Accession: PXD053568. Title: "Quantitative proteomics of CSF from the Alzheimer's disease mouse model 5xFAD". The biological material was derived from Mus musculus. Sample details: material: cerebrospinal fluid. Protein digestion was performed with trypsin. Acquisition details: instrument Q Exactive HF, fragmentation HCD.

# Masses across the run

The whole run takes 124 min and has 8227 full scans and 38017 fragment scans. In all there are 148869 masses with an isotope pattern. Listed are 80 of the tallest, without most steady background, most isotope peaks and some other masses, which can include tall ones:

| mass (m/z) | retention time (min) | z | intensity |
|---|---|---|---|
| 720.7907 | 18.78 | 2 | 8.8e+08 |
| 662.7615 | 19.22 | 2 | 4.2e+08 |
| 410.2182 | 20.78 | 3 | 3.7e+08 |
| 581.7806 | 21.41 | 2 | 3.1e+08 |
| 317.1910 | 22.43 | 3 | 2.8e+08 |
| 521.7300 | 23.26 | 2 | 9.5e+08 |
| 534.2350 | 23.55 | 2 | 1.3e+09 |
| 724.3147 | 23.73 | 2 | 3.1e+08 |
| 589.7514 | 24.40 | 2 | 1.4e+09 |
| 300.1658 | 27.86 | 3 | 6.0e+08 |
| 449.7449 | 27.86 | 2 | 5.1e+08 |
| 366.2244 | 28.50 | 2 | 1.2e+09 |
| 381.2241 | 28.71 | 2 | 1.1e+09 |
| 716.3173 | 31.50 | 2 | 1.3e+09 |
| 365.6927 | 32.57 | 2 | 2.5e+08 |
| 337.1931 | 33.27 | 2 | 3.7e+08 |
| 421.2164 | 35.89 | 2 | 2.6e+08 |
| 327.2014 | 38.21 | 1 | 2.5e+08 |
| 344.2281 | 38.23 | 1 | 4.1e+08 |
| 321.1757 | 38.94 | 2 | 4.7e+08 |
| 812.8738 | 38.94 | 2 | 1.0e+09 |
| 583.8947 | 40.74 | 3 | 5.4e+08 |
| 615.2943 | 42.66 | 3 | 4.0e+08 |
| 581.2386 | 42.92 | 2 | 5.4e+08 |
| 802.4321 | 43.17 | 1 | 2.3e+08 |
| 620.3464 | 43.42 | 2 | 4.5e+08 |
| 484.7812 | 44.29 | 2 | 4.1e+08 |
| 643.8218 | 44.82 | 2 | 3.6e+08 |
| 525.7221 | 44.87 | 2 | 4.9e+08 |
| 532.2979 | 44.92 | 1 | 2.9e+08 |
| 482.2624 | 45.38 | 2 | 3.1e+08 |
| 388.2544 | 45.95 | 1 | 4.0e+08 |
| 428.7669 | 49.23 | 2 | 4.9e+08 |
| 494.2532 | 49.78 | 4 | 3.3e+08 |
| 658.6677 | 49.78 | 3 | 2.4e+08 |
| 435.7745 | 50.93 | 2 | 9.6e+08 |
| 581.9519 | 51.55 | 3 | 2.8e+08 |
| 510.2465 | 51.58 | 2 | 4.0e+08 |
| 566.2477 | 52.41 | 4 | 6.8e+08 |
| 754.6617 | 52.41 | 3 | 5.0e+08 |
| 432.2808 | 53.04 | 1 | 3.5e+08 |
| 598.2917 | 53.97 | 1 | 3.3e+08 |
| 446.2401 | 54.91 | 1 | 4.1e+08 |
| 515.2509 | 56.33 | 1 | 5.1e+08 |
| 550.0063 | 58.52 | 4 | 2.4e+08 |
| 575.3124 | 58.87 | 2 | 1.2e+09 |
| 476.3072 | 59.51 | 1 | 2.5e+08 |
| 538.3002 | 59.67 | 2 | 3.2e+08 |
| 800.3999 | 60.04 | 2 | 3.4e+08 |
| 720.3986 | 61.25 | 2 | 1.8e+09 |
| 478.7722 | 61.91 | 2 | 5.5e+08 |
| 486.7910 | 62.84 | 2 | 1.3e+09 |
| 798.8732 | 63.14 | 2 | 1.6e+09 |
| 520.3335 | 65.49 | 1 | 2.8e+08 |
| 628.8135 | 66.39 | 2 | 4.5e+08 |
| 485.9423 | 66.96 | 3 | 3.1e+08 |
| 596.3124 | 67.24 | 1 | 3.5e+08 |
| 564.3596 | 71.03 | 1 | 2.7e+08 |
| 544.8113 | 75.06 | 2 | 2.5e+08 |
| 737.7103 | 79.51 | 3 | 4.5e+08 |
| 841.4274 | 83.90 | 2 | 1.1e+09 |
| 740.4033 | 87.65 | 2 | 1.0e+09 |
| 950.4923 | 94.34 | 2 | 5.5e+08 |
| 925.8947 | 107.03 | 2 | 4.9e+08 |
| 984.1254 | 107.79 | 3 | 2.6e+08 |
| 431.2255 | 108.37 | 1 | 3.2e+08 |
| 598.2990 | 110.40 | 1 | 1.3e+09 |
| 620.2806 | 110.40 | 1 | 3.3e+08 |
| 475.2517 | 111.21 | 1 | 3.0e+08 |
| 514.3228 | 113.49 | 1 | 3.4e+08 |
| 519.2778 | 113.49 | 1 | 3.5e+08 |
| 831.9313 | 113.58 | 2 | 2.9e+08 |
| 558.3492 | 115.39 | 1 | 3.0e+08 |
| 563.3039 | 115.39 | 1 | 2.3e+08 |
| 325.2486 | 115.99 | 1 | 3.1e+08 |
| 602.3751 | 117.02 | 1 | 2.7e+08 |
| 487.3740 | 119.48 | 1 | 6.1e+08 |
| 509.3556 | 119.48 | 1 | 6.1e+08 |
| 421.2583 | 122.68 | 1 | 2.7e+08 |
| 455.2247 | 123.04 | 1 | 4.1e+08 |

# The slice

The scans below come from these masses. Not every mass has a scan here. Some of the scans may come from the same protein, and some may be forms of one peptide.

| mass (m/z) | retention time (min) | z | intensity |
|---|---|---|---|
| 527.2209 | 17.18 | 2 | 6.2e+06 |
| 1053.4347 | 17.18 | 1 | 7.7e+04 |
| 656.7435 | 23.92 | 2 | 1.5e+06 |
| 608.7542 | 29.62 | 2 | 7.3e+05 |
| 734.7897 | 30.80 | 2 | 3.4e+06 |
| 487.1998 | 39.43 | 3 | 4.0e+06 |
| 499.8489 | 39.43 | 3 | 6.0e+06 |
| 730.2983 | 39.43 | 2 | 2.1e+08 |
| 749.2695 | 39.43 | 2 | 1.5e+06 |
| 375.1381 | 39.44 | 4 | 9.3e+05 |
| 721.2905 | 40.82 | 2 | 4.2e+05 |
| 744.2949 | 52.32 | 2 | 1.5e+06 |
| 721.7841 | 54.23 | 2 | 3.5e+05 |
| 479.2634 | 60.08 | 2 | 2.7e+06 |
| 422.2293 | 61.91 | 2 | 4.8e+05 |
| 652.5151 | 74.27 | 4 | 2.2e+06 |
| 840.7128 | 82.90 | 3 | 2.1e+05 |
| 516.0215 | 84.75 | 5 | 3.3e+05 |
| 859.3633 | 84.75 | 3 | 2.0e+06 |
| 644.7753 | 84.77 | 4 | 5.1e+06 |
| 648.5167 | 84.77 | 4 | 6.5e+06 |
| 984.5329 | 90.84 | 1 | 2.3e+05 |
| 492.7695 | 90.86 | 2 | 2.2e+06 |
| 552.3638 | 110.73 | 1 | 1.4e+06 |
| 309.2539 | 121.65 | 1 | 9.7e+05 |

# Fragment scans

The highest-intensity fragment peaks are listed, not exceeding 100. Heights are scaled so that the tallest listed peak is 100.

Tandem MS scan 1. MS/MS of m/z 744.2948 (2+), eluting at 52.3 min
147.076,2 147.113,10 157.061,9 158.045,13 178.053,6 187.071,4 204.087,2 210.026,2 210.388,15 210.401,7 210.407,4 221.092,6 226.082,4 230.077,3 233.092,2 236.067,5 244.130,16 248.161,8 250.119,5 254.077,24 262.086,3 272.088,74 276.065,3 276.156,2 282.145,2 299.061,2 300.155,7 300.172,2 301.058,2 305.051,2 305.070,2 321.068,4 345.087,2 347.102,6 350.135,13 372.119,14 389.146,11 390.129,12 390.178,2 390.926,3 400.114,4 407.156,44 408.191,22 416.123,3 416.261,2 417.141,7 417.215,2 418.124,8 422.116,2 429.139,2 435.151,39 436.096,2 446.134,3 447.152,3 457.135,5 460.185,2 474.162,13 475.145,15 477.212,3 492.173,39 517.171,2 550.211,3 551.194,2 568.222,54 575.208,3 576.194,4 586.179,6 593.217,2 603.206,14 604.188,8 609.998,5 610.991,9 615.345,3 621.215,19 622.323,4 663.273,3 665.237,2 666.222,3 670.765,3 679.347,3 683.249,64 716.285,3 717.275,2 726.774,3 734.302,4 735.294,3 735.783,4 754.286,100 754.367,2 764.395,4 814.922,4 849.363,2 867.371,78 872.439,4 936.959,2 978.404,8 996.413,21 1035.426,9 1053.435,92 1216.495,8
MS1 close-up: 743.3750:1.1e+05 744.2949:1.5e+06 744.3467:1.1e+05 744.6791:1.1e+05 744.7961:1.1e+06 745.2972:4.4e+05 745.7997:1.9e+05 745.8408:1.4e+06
Matched peaks: y6 = 754.286 | y9 = 1053.435 | y7 = 867.371 | b2 = 272.088 | y5 = 683.249 | y4 = 568.222 | a3 = 407.156 | b3 = 435.151 | b4 = 492.173 | b2-H2O = 254.077 | y3 = 408.191 | y8 = 996.413 | b5 = 621.215 | b4-NH3 = 475.145 | b5-H2O = 603.206 | b4-H2O = 474.162 | b1 = 158.045 | int YGE = 350.135 | y1 = 147.113 | y9-H2O = 1035.426 | b5-NH3 = 604.188 | y2 = 248.161 | b3-NH3 = 418.124 | y10 = 1216.495 | y8-H2O = 978.404 | b3-H2O = 417.141 | int GEL = 300.155 | int YG = 221.092 | int ADC(cam) = 347.102 | b6 = 734.302 | p-NH3++ = 735.783 | int C(cam)C(cam) = 321.068 | int GE = 187.071 | y5-NH3 = 666.222 | b6-H2O = 716.285 | int C(cam)T = 262.086 | int DC(cam) = 276.065 | y4-H2O = 550.211 | p-H2O++ = 735.294 | b6-NH3 = 717.275 | y5-H2O = 665.237 | int DC(cam)C(cam) = 436.096 | y7-H2O = 849.363 | int C(cam)C(cam)T = 422.116 | y3-H2O = 390.178 | y4-NH3 = 551.194 | int LADC(cam) = 460.185 | int GEL-H2O = 282.145 | a5 = 593.217
Best hit: (fo)-ENYGELADC(cam)C(cam)TK
Assignment confidence: 90%

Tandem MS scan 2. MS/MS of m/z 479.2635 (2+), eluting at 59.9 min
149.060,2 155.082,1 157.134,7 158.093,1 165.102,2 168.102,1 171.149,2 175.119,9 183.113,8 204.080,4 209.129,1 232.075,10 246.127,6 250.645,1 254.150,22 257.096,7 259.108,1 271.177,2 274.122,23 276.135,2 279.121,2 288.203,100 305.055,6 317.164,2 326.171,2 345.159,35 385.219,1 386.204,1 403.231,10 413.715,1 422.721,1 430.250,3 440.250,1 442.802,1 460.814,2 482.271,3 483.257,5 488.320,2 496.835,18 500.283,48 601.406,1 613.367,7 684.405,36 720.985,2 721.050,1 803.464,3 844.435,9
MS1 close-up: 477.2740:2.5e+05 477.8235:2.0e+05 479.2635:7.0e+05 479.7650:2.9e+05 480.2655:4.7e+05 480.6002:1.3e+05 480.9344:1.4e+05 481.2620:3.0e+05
Matched peaks: y2 = 288.203 | y4 = 500.283 | y6 = 684.405 | b3 = 345.159 | b2 = 274.122 | int C(cam)A = 232.075 | y3 = 403.231 | y1 = 175.119 | y7 = 844.435 | y5 = 613.367 | a2 = 246.127 | y4-NH3 = 483.257 | int C(cam)A-CO = 204.080 | y4-H2O = 482.271 | a3 = 317.164 | y2-NH3 = 271.177 | int IPN(deam) = 326.171 | y4++ = 250.645 | y1-NH3 = 158.093 | y7++ = 422.721 | y3-H2O = 385.219 | y3-NH3 = 386.204
Best hit: LC(cam)AIPN(deam)LR
Assignment confidence: 99%

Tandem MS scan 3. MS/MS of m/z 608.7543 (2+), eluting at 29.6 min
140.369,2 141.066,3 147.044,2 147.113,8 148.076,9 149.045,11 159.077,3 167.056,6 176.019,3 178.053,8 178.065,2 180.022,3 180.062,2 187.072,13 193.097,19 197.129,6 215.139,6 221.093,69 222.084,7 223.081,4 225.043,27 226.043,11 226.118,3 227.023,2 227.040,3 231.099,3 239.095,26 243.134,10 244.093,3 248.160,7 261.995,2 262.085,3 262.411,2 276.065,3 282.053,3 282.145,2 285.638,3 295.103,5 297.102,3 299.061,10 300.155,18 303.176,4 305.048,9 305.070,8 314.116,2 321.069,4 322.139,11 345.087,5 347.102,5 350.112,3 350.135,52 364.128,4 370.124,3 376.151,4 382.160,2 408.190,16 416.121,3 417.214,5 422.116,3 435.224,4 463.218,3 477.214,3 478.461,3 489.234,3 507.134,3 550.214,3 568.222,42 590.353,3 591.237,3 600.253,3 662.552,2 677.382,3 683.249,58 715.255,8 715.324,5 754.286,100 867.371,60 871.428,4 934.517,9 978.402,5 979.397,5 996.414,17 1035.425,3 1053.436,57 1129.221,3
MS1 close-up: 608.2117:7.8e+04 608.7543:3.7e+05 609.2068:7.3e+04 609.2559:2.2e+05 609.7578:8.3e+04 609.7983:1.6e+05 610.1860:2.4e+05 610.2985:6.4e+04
Compared with scan 1, the neutral mass is about 271.08 Da lighter. The peaks in common include that scan's y2, y3, y4, y5, y6, y7, y8 and y9. Shifted by that mass: scan 1's b4 to 221.093 (b2 here), b5 to 350.135 (b3 here), b6 to 463.218 (b4 here).
Matched peaks: y6 = 754.286 | b2 = 221.093 | y7 = 867.371 | y5 = 683.249 | y9 = 1053.436 | b3 = 350.135 | y4 = 568.222 | a2 = 193.097 | int GEL = 300.155 | y8 = 996.414 | y3 = 408.190 | int GE = 187.072 | a3 = 322.139 | int EL = 243.134 | y1 = 147.113 | y2 = 248.160 | int EL-CO = 215.139 | y8-H2O 13C = 979.397 | int ADC(cam) = 347.102 | y8-H2O = 978.402 | a4 = 435.224 | int C(cam)C(cam) = 321.069 | int C(cam)C(cam)T = 422.116 | int GE-CO = 159.077 | y4-H2O = 550.214 | y9-H2O = 1035.425 | int C(cam)T = 262.085 | b4 = 463.218 | int DC(cam) = 276.065 | int ADC(cam)C(cam) = 507.134 | int GEL-H2O = 282.145
Best hit: YGELADC(cam)C(cam)TK
Assignment confidence: 99%

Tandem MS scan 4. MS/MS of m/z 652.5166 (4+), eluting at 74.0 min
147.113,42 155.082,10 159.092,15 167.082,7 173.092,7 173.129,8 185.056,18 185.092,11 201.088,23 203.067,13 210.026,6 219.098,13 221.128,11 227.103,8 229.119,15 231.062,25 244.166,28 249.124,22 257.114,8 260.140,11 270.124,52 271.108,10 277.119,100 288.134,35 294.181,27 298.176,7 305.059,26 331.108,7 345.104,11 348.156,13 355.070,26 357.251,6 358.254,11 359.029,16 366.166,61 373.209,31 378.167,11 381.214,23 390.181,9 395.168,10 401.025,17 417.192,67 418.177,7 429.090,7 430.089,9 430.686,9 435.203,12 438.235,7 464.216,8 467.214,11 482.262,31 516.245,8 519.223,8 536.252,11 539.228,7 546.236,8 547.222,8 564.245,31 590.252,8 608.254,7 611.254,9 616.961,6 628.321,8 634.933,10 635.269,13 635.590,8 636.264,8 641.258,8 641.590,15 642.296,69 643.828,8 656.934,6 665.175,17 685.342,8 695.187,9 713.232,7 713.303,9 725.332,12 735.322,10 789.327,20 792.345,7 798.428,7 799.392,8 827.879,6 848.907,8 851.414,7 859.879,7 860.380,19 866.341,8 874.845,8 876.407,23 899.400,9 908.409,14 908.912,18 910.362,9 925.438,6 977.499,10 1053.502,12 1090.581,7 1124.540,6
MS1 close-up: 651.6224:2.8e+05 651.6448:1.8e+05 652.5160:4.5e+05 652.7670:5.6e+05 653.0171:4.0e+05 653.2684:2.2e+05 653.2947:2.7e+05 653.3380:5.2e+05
Matched peaks: none made
Best hit: no confident match

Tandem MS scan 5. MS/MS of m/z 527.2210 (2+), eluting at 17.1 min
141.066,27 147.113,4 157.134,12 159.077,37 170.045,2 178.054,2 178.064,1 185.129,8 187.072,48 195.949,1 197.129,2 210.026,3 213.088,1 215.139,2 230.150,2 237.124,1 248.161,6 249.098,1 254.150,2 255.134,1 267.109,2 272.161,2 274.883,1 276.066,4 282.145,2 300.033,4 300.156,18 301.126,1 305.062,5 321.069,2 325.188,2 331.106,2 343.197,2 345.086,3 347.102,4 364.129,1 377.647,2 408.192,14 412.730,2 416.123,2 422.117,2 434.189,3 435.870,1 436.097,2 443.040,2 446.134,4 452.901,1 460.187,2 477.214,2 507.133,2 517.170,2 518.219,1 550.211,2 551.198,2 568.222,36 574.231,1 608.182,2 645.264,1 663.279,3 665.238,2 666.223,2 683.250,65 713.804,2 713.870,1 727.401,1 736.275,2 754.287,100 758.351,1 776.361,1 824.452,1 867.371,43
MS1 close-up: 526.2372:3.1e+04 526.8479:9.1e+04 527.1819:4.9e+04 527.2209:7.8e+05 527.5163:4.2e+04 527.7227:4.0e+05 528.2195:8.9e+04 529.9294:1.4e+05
Against scan 3, the neutral mass is about 163.07 Da lighter. Shared peaks include that scan's y1, y2, y3, y4, y5, y6 and y7. Moved by the same mass: that scan's b3 to 187.072 (b2 here), b4 to 300.156 (b3 here).
Matched peaks: y6 = 754.287 | y5 = 683.250 | b2 = 187.072 | y7 = 867.371 | a2 = 159.077 | y4 = 568.222 | b3 = 300.156 | y3 = 408.192 | int LA-CO = 157.134 | int LA = 185.129 | y2 = 248.161 | int DC(cam) = 276.066 | int ADC(cam) = 347.102 | y1 = 147.113 | y7++ = 434.189 | b3-H2O = 282.145 | y6++ = 377.647 | int C(cam)C(cam) = 321.069 | a3 = 272.161 | y6-H2O = 736.275 | y5-H2O = 665.238 | int DC(cam)C(cam) = 436.097 | int ADC(cam)C(cam) = 507.133 | y5-NH3 = 666.223 | int LADC(cam) = 460.187 | y4-NH3 = 551.198 | y4-H2O = 550.211 | int C(cam)C(cam)T = 422.117 | y2-H2O = 230.150 | p-H2O++ = 518.219
Best hit: GELADC(cam)C(cam)TK
Assignment confidence: 99%

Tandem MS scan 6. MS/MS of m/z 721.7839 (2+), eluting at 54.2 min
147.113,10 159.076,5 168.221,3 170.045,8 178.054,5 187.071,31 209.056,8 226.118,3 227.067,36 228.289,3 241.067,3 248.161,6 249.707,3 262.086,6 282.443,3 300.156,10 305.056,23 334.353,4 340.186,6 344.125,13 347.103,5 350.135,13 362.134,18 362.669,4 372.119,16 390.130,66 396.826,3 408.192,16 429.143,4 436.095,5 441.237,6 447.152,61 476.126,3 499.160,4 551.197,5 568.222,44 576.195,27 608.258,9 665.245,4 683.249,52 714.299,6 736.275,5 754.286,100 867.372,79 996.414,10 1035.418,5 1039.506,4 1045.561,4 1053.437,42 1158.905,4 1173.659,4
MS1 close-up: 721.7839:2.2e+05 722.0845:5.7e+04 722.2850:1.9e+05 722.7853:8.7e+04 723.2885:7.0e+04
Against scan 1, this peptide measures about 45.02 Da lighter. Recurring here: that scan's y2, y3, y4, y5, y6, y7, y8 and y9. Shifted by that mass: that scan's b2 to 227.067, b3 to 390.130, b4 to 447.152, b5 to 576.195.
Matched peaks: y6 = 754.286 | y7 = 867.372 | b3 = 390.130 | b4 = 447.152 | y5 = 683.249 | y4 = 568.222 | y9 = 1053.437 | b2 = 227.067 | int GE = 187.071 | b5 = 576.195 | a3 = 362.134 | y3 = 408.192 | b3-H2O = 372.119 | int YGE = 350.135 | y8 = 996.414 | y1 = 147.113 | int GEL = 300.156 | b2-H2O = 209.056 | y2 = 248.161 | int C(cam)T = 262.086 | int GE-CO = 159.076 | y4-NH3 = 551.197 | y9-H2O = 1035.418 | y6-H2O = 736.275 | int ADC(cam) = 347.103 | int DC(cam)C(cam) = 436.095 | y5-H2O = 665.245 | b4-H2O = 429.143
Best hit: EN(-nh3)YGELADC(cam)C(cam)TK
Assignment confidence: 75%

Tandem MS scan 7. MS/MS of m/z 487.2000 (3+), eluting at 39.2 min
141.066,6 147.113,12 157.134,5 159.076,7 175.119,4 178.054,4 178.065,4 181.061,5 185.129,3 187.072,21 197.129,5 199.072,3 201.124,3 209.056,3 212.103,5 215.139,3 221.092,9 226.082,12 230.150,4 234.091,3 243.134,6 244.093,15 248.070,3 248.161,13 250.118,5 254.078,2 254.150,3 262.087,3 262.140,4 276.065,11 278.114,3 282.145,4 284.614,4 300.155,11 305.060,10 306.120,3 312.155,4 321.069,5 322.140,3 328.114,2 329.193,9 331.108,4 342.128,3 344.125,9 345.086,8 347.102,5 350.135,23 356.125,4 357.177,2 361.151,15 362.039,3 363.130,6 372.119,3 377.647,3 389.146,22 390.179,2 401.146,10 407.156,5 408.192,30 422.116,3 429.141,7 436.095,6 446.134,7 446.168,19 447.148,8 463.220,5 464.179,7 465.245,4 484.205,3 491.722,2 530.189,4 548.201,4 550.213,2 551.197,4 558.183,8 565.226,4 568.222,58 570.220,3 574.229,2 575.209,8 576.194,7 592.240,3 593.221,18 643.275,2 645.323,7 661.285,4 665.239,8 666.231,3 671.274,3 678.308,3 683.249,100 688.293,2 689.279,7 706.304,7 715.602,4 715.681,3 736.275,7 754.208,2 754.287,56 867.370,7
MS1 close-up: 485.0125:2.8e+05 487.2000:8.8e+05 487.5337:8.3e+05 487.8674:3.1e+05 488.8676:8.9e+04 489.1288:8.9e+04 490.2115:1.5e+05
Relative to scan 1, this peptide measures about 28.00 Da lighter. Shared peaks include scan 1's y1, y2, y3, y4, y5, y6 and y7. Moved by the same mass: that scan's b2 to 244.093, b3 to 407.156, b4 to 464.179, b5 to 593.221, b6 to 706.304.
Matched peaks: y5 = 683.249 | y4 = 568.222 | y6 = 754.287 | y3 = 408.192 | int YGE = 350.135 | b3-H2O = 389.146 | int GE = 187.072 | b4-H2O = 446.168 | b5 = 593.221 | b2 = 244.093 | y2 = 248.161 | b2-H2O = 226.082 | y1 = 147.113 | int DC(cam) = 276.065 | int GEL = 300.155 | int YG = 221.092 | b5-H2O = 575.209 | y5-H2O = 665.239 | b4-NH3 = 447.148 | b6-NH3 = 689.279 | y6-H2O = 736.275 | y7 = 867.370 | b5-NH3 = 576.194 | b6 = 706.304 | b4 = 464.179 | int GE-CO = 159.076 | int EL = 243.134 | int DC(cam)C(cam) = 436.095 | int NY-CO = 250.118 | int ADC(cam) = 347.102 | int C(cam)C(cam) = 321.069 | b3 = 407.156 | int LA-CO = 157.134 | int YGEL = 463.220 | y4-NH3 = 551.197 | y4++ = 284.614 | a5 = 565.226 | y2-H2O = 230.150 | int GEL-H2O = 282.145 | int NY = 278.114 | int C(cam)T-CO = 234.091 | int EL-CO = 215.139 | y5++ = 342.128 | int LA = 185.129 | int C(cam)C(cam)T = 422.116 | int C(cam)T = 262.087 | y6++ = 377.647 | a6 = 678.308 | int DC(cam)-CO = 248.070 | b6-H2O = 688.293 | y4-H2O = 550.213 | y3-H2O = 390.179
Best hit: ENYGELADC(cam)C(cam)TK
Assignment confidence: 99%

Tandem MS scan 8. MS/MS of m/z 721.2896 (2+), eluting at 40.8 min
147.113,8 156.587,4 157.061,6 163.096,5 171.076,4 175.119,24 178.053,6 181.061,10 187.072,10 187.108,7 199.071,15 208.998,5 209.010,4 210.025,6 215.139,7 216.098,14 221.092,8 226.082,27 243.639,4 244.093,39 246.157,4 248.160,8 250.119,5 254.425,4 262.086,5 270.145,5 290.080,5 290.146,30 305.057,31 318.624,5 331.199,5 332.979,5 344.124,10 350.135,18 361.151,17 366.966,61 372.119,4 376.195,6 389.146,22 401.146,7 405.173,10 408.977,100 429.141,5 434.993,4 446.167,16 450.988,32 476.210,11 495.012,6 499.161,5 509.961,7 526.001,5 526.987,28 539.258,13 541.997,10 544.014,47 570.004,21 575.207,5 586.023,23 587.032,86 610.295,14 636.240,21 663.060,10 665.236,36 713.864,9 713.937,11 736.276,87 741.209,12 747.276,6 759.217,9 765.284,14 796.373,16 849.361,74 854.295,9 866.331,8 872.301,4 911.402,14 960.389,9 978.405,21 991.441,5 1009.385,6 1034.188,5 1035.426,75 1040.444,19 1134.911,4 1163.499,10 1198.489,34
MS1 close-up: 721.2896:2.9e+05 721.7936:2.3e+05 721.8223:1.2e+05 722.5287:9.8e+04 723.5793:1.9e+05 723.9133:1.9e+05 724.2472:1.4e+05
Against scan 7, the neutral mass is about 18.01 Da lighter. Recurring here: that scan's b2, y1 and y2. Shifted by that mass: that scan's y5 to 665.236, y6 to 736.276, y7 to 849.361.
Matched peaks: y6 = 736.276 | y9 = 1035.426 | y7 = 849.361 | b2 = 244.093 | y5 = 665.236 | y10 = 1198.489 | b2-H2O = 226.082 | b3-H2O = 389.146 | y8 = 978.405 | int YGE = 350.135 | b4-H2O = 446.167 | a2 = 216.098 | y8-H2O = 960.389 | y1 = 147.113 | y2 = 248.160 | b5-H2O = 575.207
Best hit: ENYGELAD(-h2o)C(cam)C(cam)TK
Assignment confidence: 85%

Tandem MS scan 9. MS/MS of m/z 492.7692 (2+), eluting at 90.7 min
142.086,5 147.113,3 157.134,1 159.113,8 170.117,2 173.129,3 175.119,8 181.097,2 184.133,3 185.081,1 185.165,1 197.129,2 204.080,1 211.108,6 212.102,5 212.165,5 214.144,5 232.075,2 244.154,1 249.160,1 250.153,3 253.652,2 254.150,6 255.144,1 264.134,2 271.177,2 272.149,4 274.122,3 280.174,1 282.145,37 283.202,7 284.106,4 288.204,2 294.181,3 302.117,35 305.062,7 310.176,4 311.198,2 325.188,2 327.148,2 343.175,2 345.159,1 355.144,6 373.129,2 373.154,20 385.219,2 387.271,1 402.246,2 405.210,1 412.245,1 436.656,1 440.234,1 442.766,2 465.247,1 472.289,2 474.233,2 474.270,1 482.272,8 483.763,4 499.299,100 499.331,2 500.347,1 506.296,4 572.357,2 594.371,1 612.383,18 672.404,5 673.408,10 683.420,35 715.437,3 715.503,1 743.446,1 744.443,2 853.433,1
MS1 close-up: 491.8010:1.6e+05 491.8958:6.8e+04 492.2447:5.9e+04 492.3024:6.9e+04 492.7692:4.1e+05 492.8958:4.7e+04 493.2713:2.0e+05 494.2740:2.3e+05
Matched peaks: y4 = 499.299 | b2 = 302.117 | y6 = 683.420 | b3 = 373.154 | y5 = 612.383 | y4-NH3 = 482.272 | y1 = 175.119 | b3-H2O = 355.144 | b1 = 142.086 | int PN = 212.102 | b2-H2O = 284.106 | p-H2O++ = 483.763 | a2 = 274.122 | y4++ = 250.153 | int IPN = 325.188 | y2 = 288.204 | int C(cam)A = 232.075 | y3 = 402.246 | y3-NH3 = 385.219 | y2-NH3 = 271.177 | int C(cam)A-CO = 204.080 | a3 = 345.159
Best hit: (fo)-LC(cam)AIPNLR
Assignment confidence: 90%

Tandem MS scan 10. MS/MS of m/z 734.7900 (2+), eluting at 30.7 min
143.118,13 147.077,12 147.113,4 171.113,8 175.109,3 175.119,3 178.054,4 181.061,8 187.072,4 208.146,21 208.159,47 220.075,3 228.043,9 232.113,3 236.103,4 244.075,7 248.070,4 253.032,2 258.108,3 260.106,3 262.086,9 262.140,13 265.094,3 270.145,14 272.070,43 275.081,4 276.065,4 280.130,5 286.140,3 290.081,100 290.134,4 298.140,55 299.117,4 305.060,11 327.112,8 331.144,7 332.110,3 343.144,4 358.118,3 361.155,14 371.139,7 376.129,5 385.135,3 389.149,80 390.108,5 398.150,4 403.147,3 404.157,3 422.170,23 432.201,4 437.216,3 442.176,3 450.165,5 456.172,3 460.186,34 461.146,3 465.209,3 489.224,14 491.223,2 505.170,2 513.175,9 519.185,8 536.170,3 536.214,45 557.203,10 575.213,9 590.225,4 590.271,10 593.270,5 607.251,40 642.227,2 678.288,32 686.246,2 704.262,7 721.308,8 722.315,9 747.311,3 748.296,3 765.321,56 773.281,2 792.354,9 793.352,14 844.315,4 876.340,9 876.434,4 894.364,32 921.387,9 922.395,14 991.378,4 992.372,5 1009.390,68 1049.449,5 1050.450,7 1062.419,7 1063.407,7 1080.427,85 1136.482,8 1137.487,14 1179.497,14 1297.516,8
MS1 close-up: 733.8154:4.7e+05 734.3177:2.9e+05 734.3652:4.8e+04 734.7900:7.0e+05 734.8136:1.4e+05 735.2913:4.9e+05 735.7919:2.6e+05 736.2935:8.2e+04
Matched peaks: b2 = 290.081 | y10 = 1080.427 | b3 = 389.149 | y9 = 1009.390 | y7 = 765.321 | y4 = 536.214 | b2-H2O = 272.070 | y5 = 607.251 | b4 = 460.186 | y6 = 678.288 | y8 = 894.364 | y3 = 422.170 | y11 = 1179.497 | a3 = 361.155 | y2 = 262.140 | int VA-CO = 143.118 | b5-H2O = 557.203 | b5 = 575.213 | a2 = 262.086 | y4-NH3 = 519.185 | int VA = 171.113 | y10-NH3 = 1063.407 | b3-H2O = 371.139 | y10-H2O = 1062.419 | int C(cam)VA = 331.144 | b6 = 704.262 | y9-NH3 = 992.372 | int NC(cam)D = 390.108 | y5-NH3 = 590.225 | int NC(cam) = 275.081 | y1 = 147.113 | y9-H2O = 991.378 | b8-H2O = 844.315 | int C(cam)D = 276.065 | int AD = 187.072 | int C(cam)D-CO = 248.070 | b4-H2O = 442.176 | y7-NH3 = 748.296 | int ADES = 403.147 | y7-H2O = 747.311 | y3-H2O = 404.157 | int C(cam)V = 260.106 | int DES = 332.110 | int ANC(cam)D = 461.146 | int C(cam)V-CO = 232.113 | int VAD = 286.140 | b7-H2O = 773.281 | b6-H2O = 686.246
Best hit: (fo)-TC(cam)VADESAANC(cam)DK
Assignment confidence: 90%

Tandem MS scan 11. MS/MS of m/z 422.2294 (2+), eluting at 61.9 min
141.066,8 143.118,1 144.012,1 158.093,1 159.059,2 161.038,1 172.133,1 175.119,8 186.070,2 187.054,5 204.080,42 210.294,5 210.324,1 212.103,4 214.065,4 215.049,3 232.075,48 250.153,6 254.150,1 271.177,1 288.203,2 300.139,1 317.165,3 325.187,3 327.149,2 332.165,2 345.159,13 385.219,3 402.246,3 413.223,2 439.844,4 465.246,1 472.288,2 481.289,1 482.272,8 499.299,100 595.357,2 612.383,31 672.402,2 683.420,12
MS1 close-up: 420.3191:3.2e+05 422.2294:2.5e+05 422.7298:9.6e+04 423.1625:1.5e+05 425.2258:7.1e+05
Against scan 2, the neutral mass is about 114.07 Da lighter. Shared peaks include scan 2's y1 and y2. Moved by the same mass: that scan's y5 to 499.299 (y4 here).
Matched peaks: y4 = 499.299 | b2 = 232.075 | a2 = 204.080 | y5 = 612.383 | b3 = 345.159 | y6 = 683.420 | y4-NH3 = 482.272 | y1 = 175.119 | y4++ = 250.153 | b2-H2O = 214.065 | int PN = 212.103 | int IPN = 325.187 | y3 = 402.246 | a3 = 317.165 | y3-NH3 = 385.219 | p-H2O++ = 413.223 | y2 = 288.203 | b3-H2O = 327.149 | y5-NH3 = 595.357 | y2-NH3 = 271.177 | y4-H2O = 481.289 | y1-NH3 = 158.093
Best hit: C(cam)AIPNLR
Assignment confidence: 99%

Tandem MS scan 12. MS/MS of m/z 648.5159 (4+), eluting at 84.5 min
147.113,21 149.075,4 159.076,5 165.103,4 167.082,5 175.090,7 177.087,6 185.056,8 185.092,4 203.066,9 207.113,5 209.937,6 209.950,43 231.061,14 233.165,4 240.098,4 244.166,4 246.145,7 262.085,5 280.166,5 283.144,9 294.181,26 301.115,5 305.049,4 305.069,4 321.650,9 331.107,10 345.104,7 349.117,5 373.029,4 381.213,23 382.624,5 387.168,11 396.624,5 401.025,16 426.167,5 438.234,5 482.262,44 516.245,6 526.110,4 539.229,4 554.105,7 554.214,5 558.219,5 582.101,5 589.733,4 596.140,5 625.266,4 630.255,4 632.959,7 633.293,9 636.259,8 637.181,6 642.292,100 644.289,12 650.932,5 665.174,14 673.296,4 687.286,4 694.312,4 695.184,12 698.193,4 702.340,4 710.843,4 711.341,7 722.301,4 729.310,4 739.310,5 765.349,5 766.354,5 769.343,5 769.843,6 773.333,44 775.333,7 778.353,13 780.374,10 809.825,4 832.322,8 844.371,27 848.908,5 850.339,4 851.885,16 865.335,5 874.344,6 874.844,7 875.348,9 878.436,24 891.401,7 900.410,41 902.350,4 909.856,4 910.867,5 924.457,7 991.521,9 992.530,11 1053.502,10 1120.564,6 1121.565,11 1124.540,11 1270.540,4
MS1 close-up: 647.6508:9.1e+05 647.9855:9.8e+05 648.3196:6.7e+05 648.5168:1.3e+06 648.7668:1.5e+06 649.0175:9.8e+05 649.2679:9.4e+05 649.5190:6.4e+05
Matched peaks: none made
Best hit: unidentified

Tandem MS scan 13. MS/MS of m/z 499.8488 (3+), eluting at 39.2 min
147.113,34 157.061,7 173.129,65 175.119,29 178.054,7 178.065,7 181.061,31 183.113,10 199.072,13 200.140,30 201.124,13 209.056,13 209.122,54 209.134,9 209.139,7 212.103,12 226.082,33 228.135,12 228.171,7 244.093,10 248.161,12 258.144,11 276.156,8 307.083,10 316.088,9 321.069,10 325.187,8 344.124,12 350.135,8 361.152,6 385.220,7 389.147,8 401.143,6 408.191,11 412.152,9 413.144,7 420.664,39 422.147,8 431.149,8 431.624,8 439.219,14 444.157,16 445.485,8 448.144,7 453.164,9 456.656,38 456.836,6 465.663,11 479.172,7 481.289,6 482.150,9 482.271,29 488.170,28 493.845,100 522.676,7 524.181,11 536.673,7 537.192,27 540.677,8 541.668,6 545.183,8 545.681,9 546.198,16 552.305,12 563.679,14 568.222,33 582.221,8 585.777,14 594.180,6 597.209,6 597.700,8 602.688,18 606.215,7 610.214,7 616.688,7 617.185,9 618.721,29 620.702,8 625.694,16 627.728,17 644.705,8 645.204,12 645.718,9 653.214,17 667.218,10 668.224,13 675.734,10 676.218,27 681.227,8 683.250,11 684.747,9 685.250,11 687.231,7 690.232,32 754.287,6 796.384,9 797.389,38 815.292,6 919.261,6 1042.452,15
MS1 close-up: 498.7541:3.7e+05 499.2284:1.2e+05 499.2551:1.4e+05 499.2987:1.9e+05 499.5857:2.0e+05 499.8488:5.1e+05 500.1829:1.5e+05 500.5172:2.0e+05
Relative to scan 7, the neutral mass is about 37.95 Da heavier. Shared peaks include scan 7's b2, y1, y2, y3, y4, y5 and y6.
Matched peaks: p-H2O+++ = 493.845 | y1 = 147.113 | b2-H2O = 226.082 | y4 = 568.222 | y10-H2O++ = 618.721 | y9-H2O++ = 537.192 | y10++ = 627.728 | y9++ = 546.198 | y2 = 248.161 | y3 = 408.191 | y11++ 13C = 685.250 | y5 = 683.250 | b2 = 244.093 | y11++ = 684.747 | b3-H2O = 389.147 | y11+++ = 456.836 | y6 = 754.287 | b7 = 815.292
Best hit: ENYGELADC(cam)C(cam)TK with a calcium ion in place of two protons (+37.947 Da); the site is not settled
Assignment confidence: 90%

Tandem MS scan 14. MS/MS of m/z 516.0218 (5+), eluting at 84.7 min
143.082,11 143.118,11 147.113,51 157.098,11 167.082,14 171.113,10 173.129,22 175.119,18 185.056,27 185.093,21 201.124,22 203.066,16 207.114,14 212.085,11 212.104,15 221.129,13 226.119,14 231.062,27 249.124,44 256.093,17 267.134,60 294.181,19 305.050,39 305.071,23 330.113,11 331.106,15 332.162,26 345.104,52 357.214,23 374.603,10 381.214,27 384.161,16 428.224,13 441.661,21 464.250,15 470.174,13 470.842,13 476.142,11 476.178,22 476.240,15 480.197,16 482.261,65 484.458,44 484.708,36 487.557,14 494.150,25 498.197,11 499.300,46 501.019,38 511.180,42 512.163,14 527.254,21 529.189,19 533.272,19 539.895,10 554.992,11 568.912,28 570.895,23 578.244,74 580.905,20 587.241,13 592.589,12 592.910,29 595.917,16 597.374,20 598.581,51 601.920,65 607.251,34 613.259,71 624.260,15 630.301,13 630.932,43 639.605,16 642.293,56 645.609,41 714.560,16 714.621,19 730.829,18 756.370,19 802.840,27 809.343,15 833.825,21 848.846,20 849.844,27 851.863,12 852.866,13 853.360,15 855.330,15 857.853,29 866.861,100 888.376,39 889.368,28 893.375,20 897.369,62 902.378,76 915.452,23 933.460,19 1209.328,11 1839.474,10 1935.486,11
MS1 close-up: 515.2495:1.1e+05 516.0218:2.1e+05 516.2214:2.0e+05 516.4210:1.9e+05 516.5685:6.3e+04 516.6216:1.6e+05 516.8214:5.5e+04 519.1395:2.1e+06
Matched peaks: b15++ = 866.861 | b16++ = 902.378 | y10-H2O++ = 578.244 | y15+++ = 613.259 | y4 = 482.261 | y5 = 642.293 | b3 = 345.104 | y1 = 147.113 | b5-H2O = 511.180 | y16+++ = 645.609 | b15-H2O++ = 857.853 | b2 = 231.062 | y3 = 381.214 | b16-H2O++ = 893.375 | y14+++ = 580.905 | y2 = 294.181 | b5 = 529.189 | a2 = 203.066 | b6-H2O = 624.260 | y4-H2O = 464.250 | b5-NH3 = 512.163
Best hit: DDNPSLPPFERPEAEAMC(cam)TSFK with a calcium ion in place of two protons (+37.947 Da); the site is not settled
Assignment confidence: 90%

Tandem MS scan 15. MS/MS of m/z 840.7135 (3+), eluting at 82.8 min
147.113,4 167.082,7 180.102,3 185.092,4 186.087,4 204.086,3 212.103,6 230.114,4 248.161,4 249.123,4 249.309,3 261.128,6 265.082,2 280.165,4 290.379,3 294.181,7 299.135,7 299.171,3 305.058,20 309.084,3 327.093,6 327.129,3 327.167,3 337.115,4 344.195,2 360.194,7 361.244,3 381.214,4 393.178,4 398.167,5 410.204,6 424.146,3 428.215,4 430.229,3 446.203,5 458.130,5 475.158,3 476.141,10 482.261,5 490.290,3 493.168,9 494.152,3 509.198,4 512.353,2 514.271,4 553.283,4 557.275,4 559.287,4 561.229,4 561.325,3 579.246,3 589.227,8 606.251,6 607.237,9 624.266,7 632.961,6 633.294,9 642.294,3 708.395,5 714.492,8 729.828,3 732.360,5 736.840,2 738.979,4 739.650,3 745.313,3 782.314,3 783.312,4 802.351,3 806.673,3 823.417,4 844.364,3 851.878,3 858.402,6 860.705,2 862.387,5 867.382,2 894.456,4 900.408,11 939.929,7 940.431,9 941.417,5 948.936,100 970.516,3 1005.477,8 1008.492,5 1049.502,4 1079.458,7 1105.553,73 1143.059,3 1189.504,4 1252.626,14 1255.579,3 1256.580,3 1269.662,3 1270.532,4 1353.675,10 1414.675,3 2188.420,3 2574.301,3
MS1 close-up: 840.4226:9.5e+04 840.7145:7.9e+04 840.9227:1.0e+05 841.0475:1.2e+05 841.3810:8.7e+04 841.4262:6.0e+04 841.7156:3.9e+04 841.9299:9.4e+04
Matched peaks: y16++ = 948.936 | y15++ = 900.408 | b6-NH3 = 607.237 | b17++ 13C = 940.431 | b5-H2O = 493.168 | y17++ = 1005.477 | int NPS = 299.135 | y2 = 294.181 | b17++ = 939.929 | b6 = 624.266 | b3 = 327.093 | b6-H2O = 606.251 | y4 = 482.261 | y1 = 147.113 | y3 = 381.214 | b5-NH3 = 494.152 | b3-H2O = 309.084 | y5 = 642.294 | b4 = 424.146 | y7 = 844.364 | int DNP = 327.129 | y14++ = 851.878
Best hit: D(-h2o)DNPSLPPFERPEAEAMC(cam)TSFK
Assignment confidence: 45%
Other contenders: DD(-h2o)NPSLPPFERPEAEAMC(cam)TSFK (confidence 45%)

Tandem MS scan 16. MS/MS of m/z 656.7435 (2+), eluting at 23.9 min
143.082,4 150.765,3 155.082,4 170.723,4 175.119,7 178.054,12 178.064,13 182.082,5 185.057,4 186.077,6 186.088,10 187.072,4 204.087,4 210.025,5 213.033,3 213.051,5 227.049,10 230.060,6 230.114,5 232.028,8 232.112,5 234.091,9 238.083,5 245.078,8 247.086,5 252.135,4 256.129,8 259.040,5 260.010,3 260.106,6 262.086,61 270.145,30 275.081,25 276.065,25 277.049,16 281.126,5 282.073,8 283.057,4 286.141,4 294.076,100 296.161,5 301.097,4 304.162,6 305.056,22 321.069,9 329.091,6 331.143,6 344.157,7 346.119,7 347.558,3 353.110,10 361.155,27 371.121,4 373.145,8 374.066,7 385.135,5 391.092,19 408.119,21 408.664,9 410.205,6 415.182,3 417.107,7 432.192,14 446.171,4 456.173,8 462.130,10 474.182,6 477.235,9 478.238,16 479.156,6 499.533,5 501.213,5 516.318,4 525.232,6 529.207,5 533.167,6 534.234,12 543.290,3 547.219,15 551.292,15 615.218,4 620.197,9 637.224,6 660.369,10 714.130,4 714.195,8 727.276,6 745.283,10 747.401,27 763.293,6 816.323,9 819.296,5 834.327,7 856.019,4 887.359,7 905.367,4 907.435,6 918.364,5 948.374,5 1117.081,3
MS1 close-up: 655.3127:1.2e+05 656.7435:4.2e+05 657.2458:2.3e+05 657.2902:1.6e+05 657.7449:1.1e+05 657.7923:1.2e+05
Matched peaks: y2 = 294.076 | b2 = 262.086 | b3 = 361.155 | y2-H2O = 276.065 | y3 = 408.119 | y3-NH3 = 391.092 | b5 = 547.219 | b4 = 432.192 | y4-NH3 = 462.130 | b7-H2O = 745.283 | y6-NH3 = 620.197 | a2 = 234.091 | b8-H2O = 816.323 | b8 = 834.327 | int SAAN = 344.157 | b9-H2O = 887.359 | int ANC(cam) = 346.119 | int C(cam)VA = 331.143 | b7 = 763.293 | y5-NH3 = 533.167 | y6 = 637.224 | y4 = 479.156 | int SAA = 230.114 | b5-H2O = 529.207 | b9 = 905.367 | int VAD = 286.141 | int C(cam)VAD = 446.171 | int VADE = 415.182
Best hit: TC(cam)VADESAANC(cam)D
Assignment confidence: 99%

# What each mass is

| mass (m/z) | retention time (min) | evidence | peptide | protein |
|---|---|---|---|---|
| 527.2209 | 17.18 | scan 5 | GELADC(cam)C(cam)TK | Alb |
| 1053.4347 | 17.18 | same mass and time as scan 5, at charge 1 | GELADC(cam)C(cam)TK | Alb |
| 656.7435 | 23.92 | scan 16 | TC(cam)VADESAANC(cam)D | Alb |
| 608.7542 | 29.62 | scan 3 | YGELADC(cam)C(cam)TK | Alb |
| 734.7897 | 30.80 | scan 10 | (fo)-TC(cam)VADESAANC(cam)DK | Alb |
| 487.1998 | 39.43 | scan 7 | ENYGELADC(cam)C(cam)TK | Alb |
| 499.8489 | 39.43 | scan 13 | ENYGELADC(cam)C(cam)TK and a calcium ion in place of two protons (+37.947 Da), position not fixed by the fragments | Alb |
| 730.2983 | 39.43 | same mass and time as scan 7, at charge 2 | ENYGELADC(cam)C(cam)TK | Alb |
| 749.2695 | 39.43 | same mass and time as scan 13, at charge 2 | ENYGELADC(cam)C(cam)TK and a calcium ion in place of two protons (+37.947 Da), position not fixed by the fragments | Alb |
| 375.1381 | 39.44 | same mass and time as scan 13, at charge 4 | ENYGELADC(cam)C(cam)TK + a calcium ion in place of two protons (+37.947 Da) (site open) | Alb |
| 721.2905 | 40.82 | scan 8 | ENYGELAD(-h2o)C(cam)C(cam)TK | Alb |
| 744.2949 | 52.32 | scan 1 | (fo)-ENYGELADC(cam)C(cam)TK | Alb |
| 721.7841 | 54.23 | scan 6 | EN(-nh3)YGELADC(cam)C(cam)TK (uncertain) | Alb, if the peptide is right |
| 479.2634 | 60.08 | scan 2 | LC(cam)AIPN(deam)LR | Alb |
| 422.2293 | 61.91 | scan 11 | C(cam)AIPNLR | Alb |
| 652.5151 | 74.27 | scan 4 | unknown | - |
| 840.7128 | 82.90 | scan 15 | D(-h2o)DNPSLPPFERPEAEAMC(cam)TSFK (site uncertain) | Alb |
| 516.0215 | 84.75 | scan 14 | DDNPSLPPFERPEAEAMC(cam)TSFK and a calcium ion in place of two protons (+37.947 Da), position not fixed by the fragments | Alb |
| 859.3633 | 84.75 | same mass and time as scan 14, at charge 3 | DDNPSLPPFERPEAEAMC(cam)TSFK with a calcium ion in place of two protons (+37.947 Da) (unlocalised) | Alb |
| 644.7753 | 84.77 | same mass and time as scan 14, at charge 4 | DDNPSLPPFERPEAEAMC(cam)TSFK and a calcium ion in place of two protons (+37.947 Da), position not fixed by the fragments | Alb |
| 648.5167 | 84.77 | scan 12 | unknown | - |
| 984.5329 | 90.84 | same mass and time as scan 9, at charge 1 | (fo)-LC(cam)AIPNLR | Alb |
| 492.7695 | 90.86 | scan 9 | (fo)-LC(cam)AIPNLR | Alb |
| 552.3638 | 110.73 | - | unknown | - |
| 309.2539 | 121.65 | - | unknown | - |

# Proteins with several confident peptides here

- Scans 1, 2, 3, 5, 7, 8, 9, 10, 11, 13, 14, 15 and 16: 8 peptides of Albumin (Alb, P07724). These scans cover residues 76-88, 98-117 and 131-152 of its 608 residues. Scan 6 may belong here too.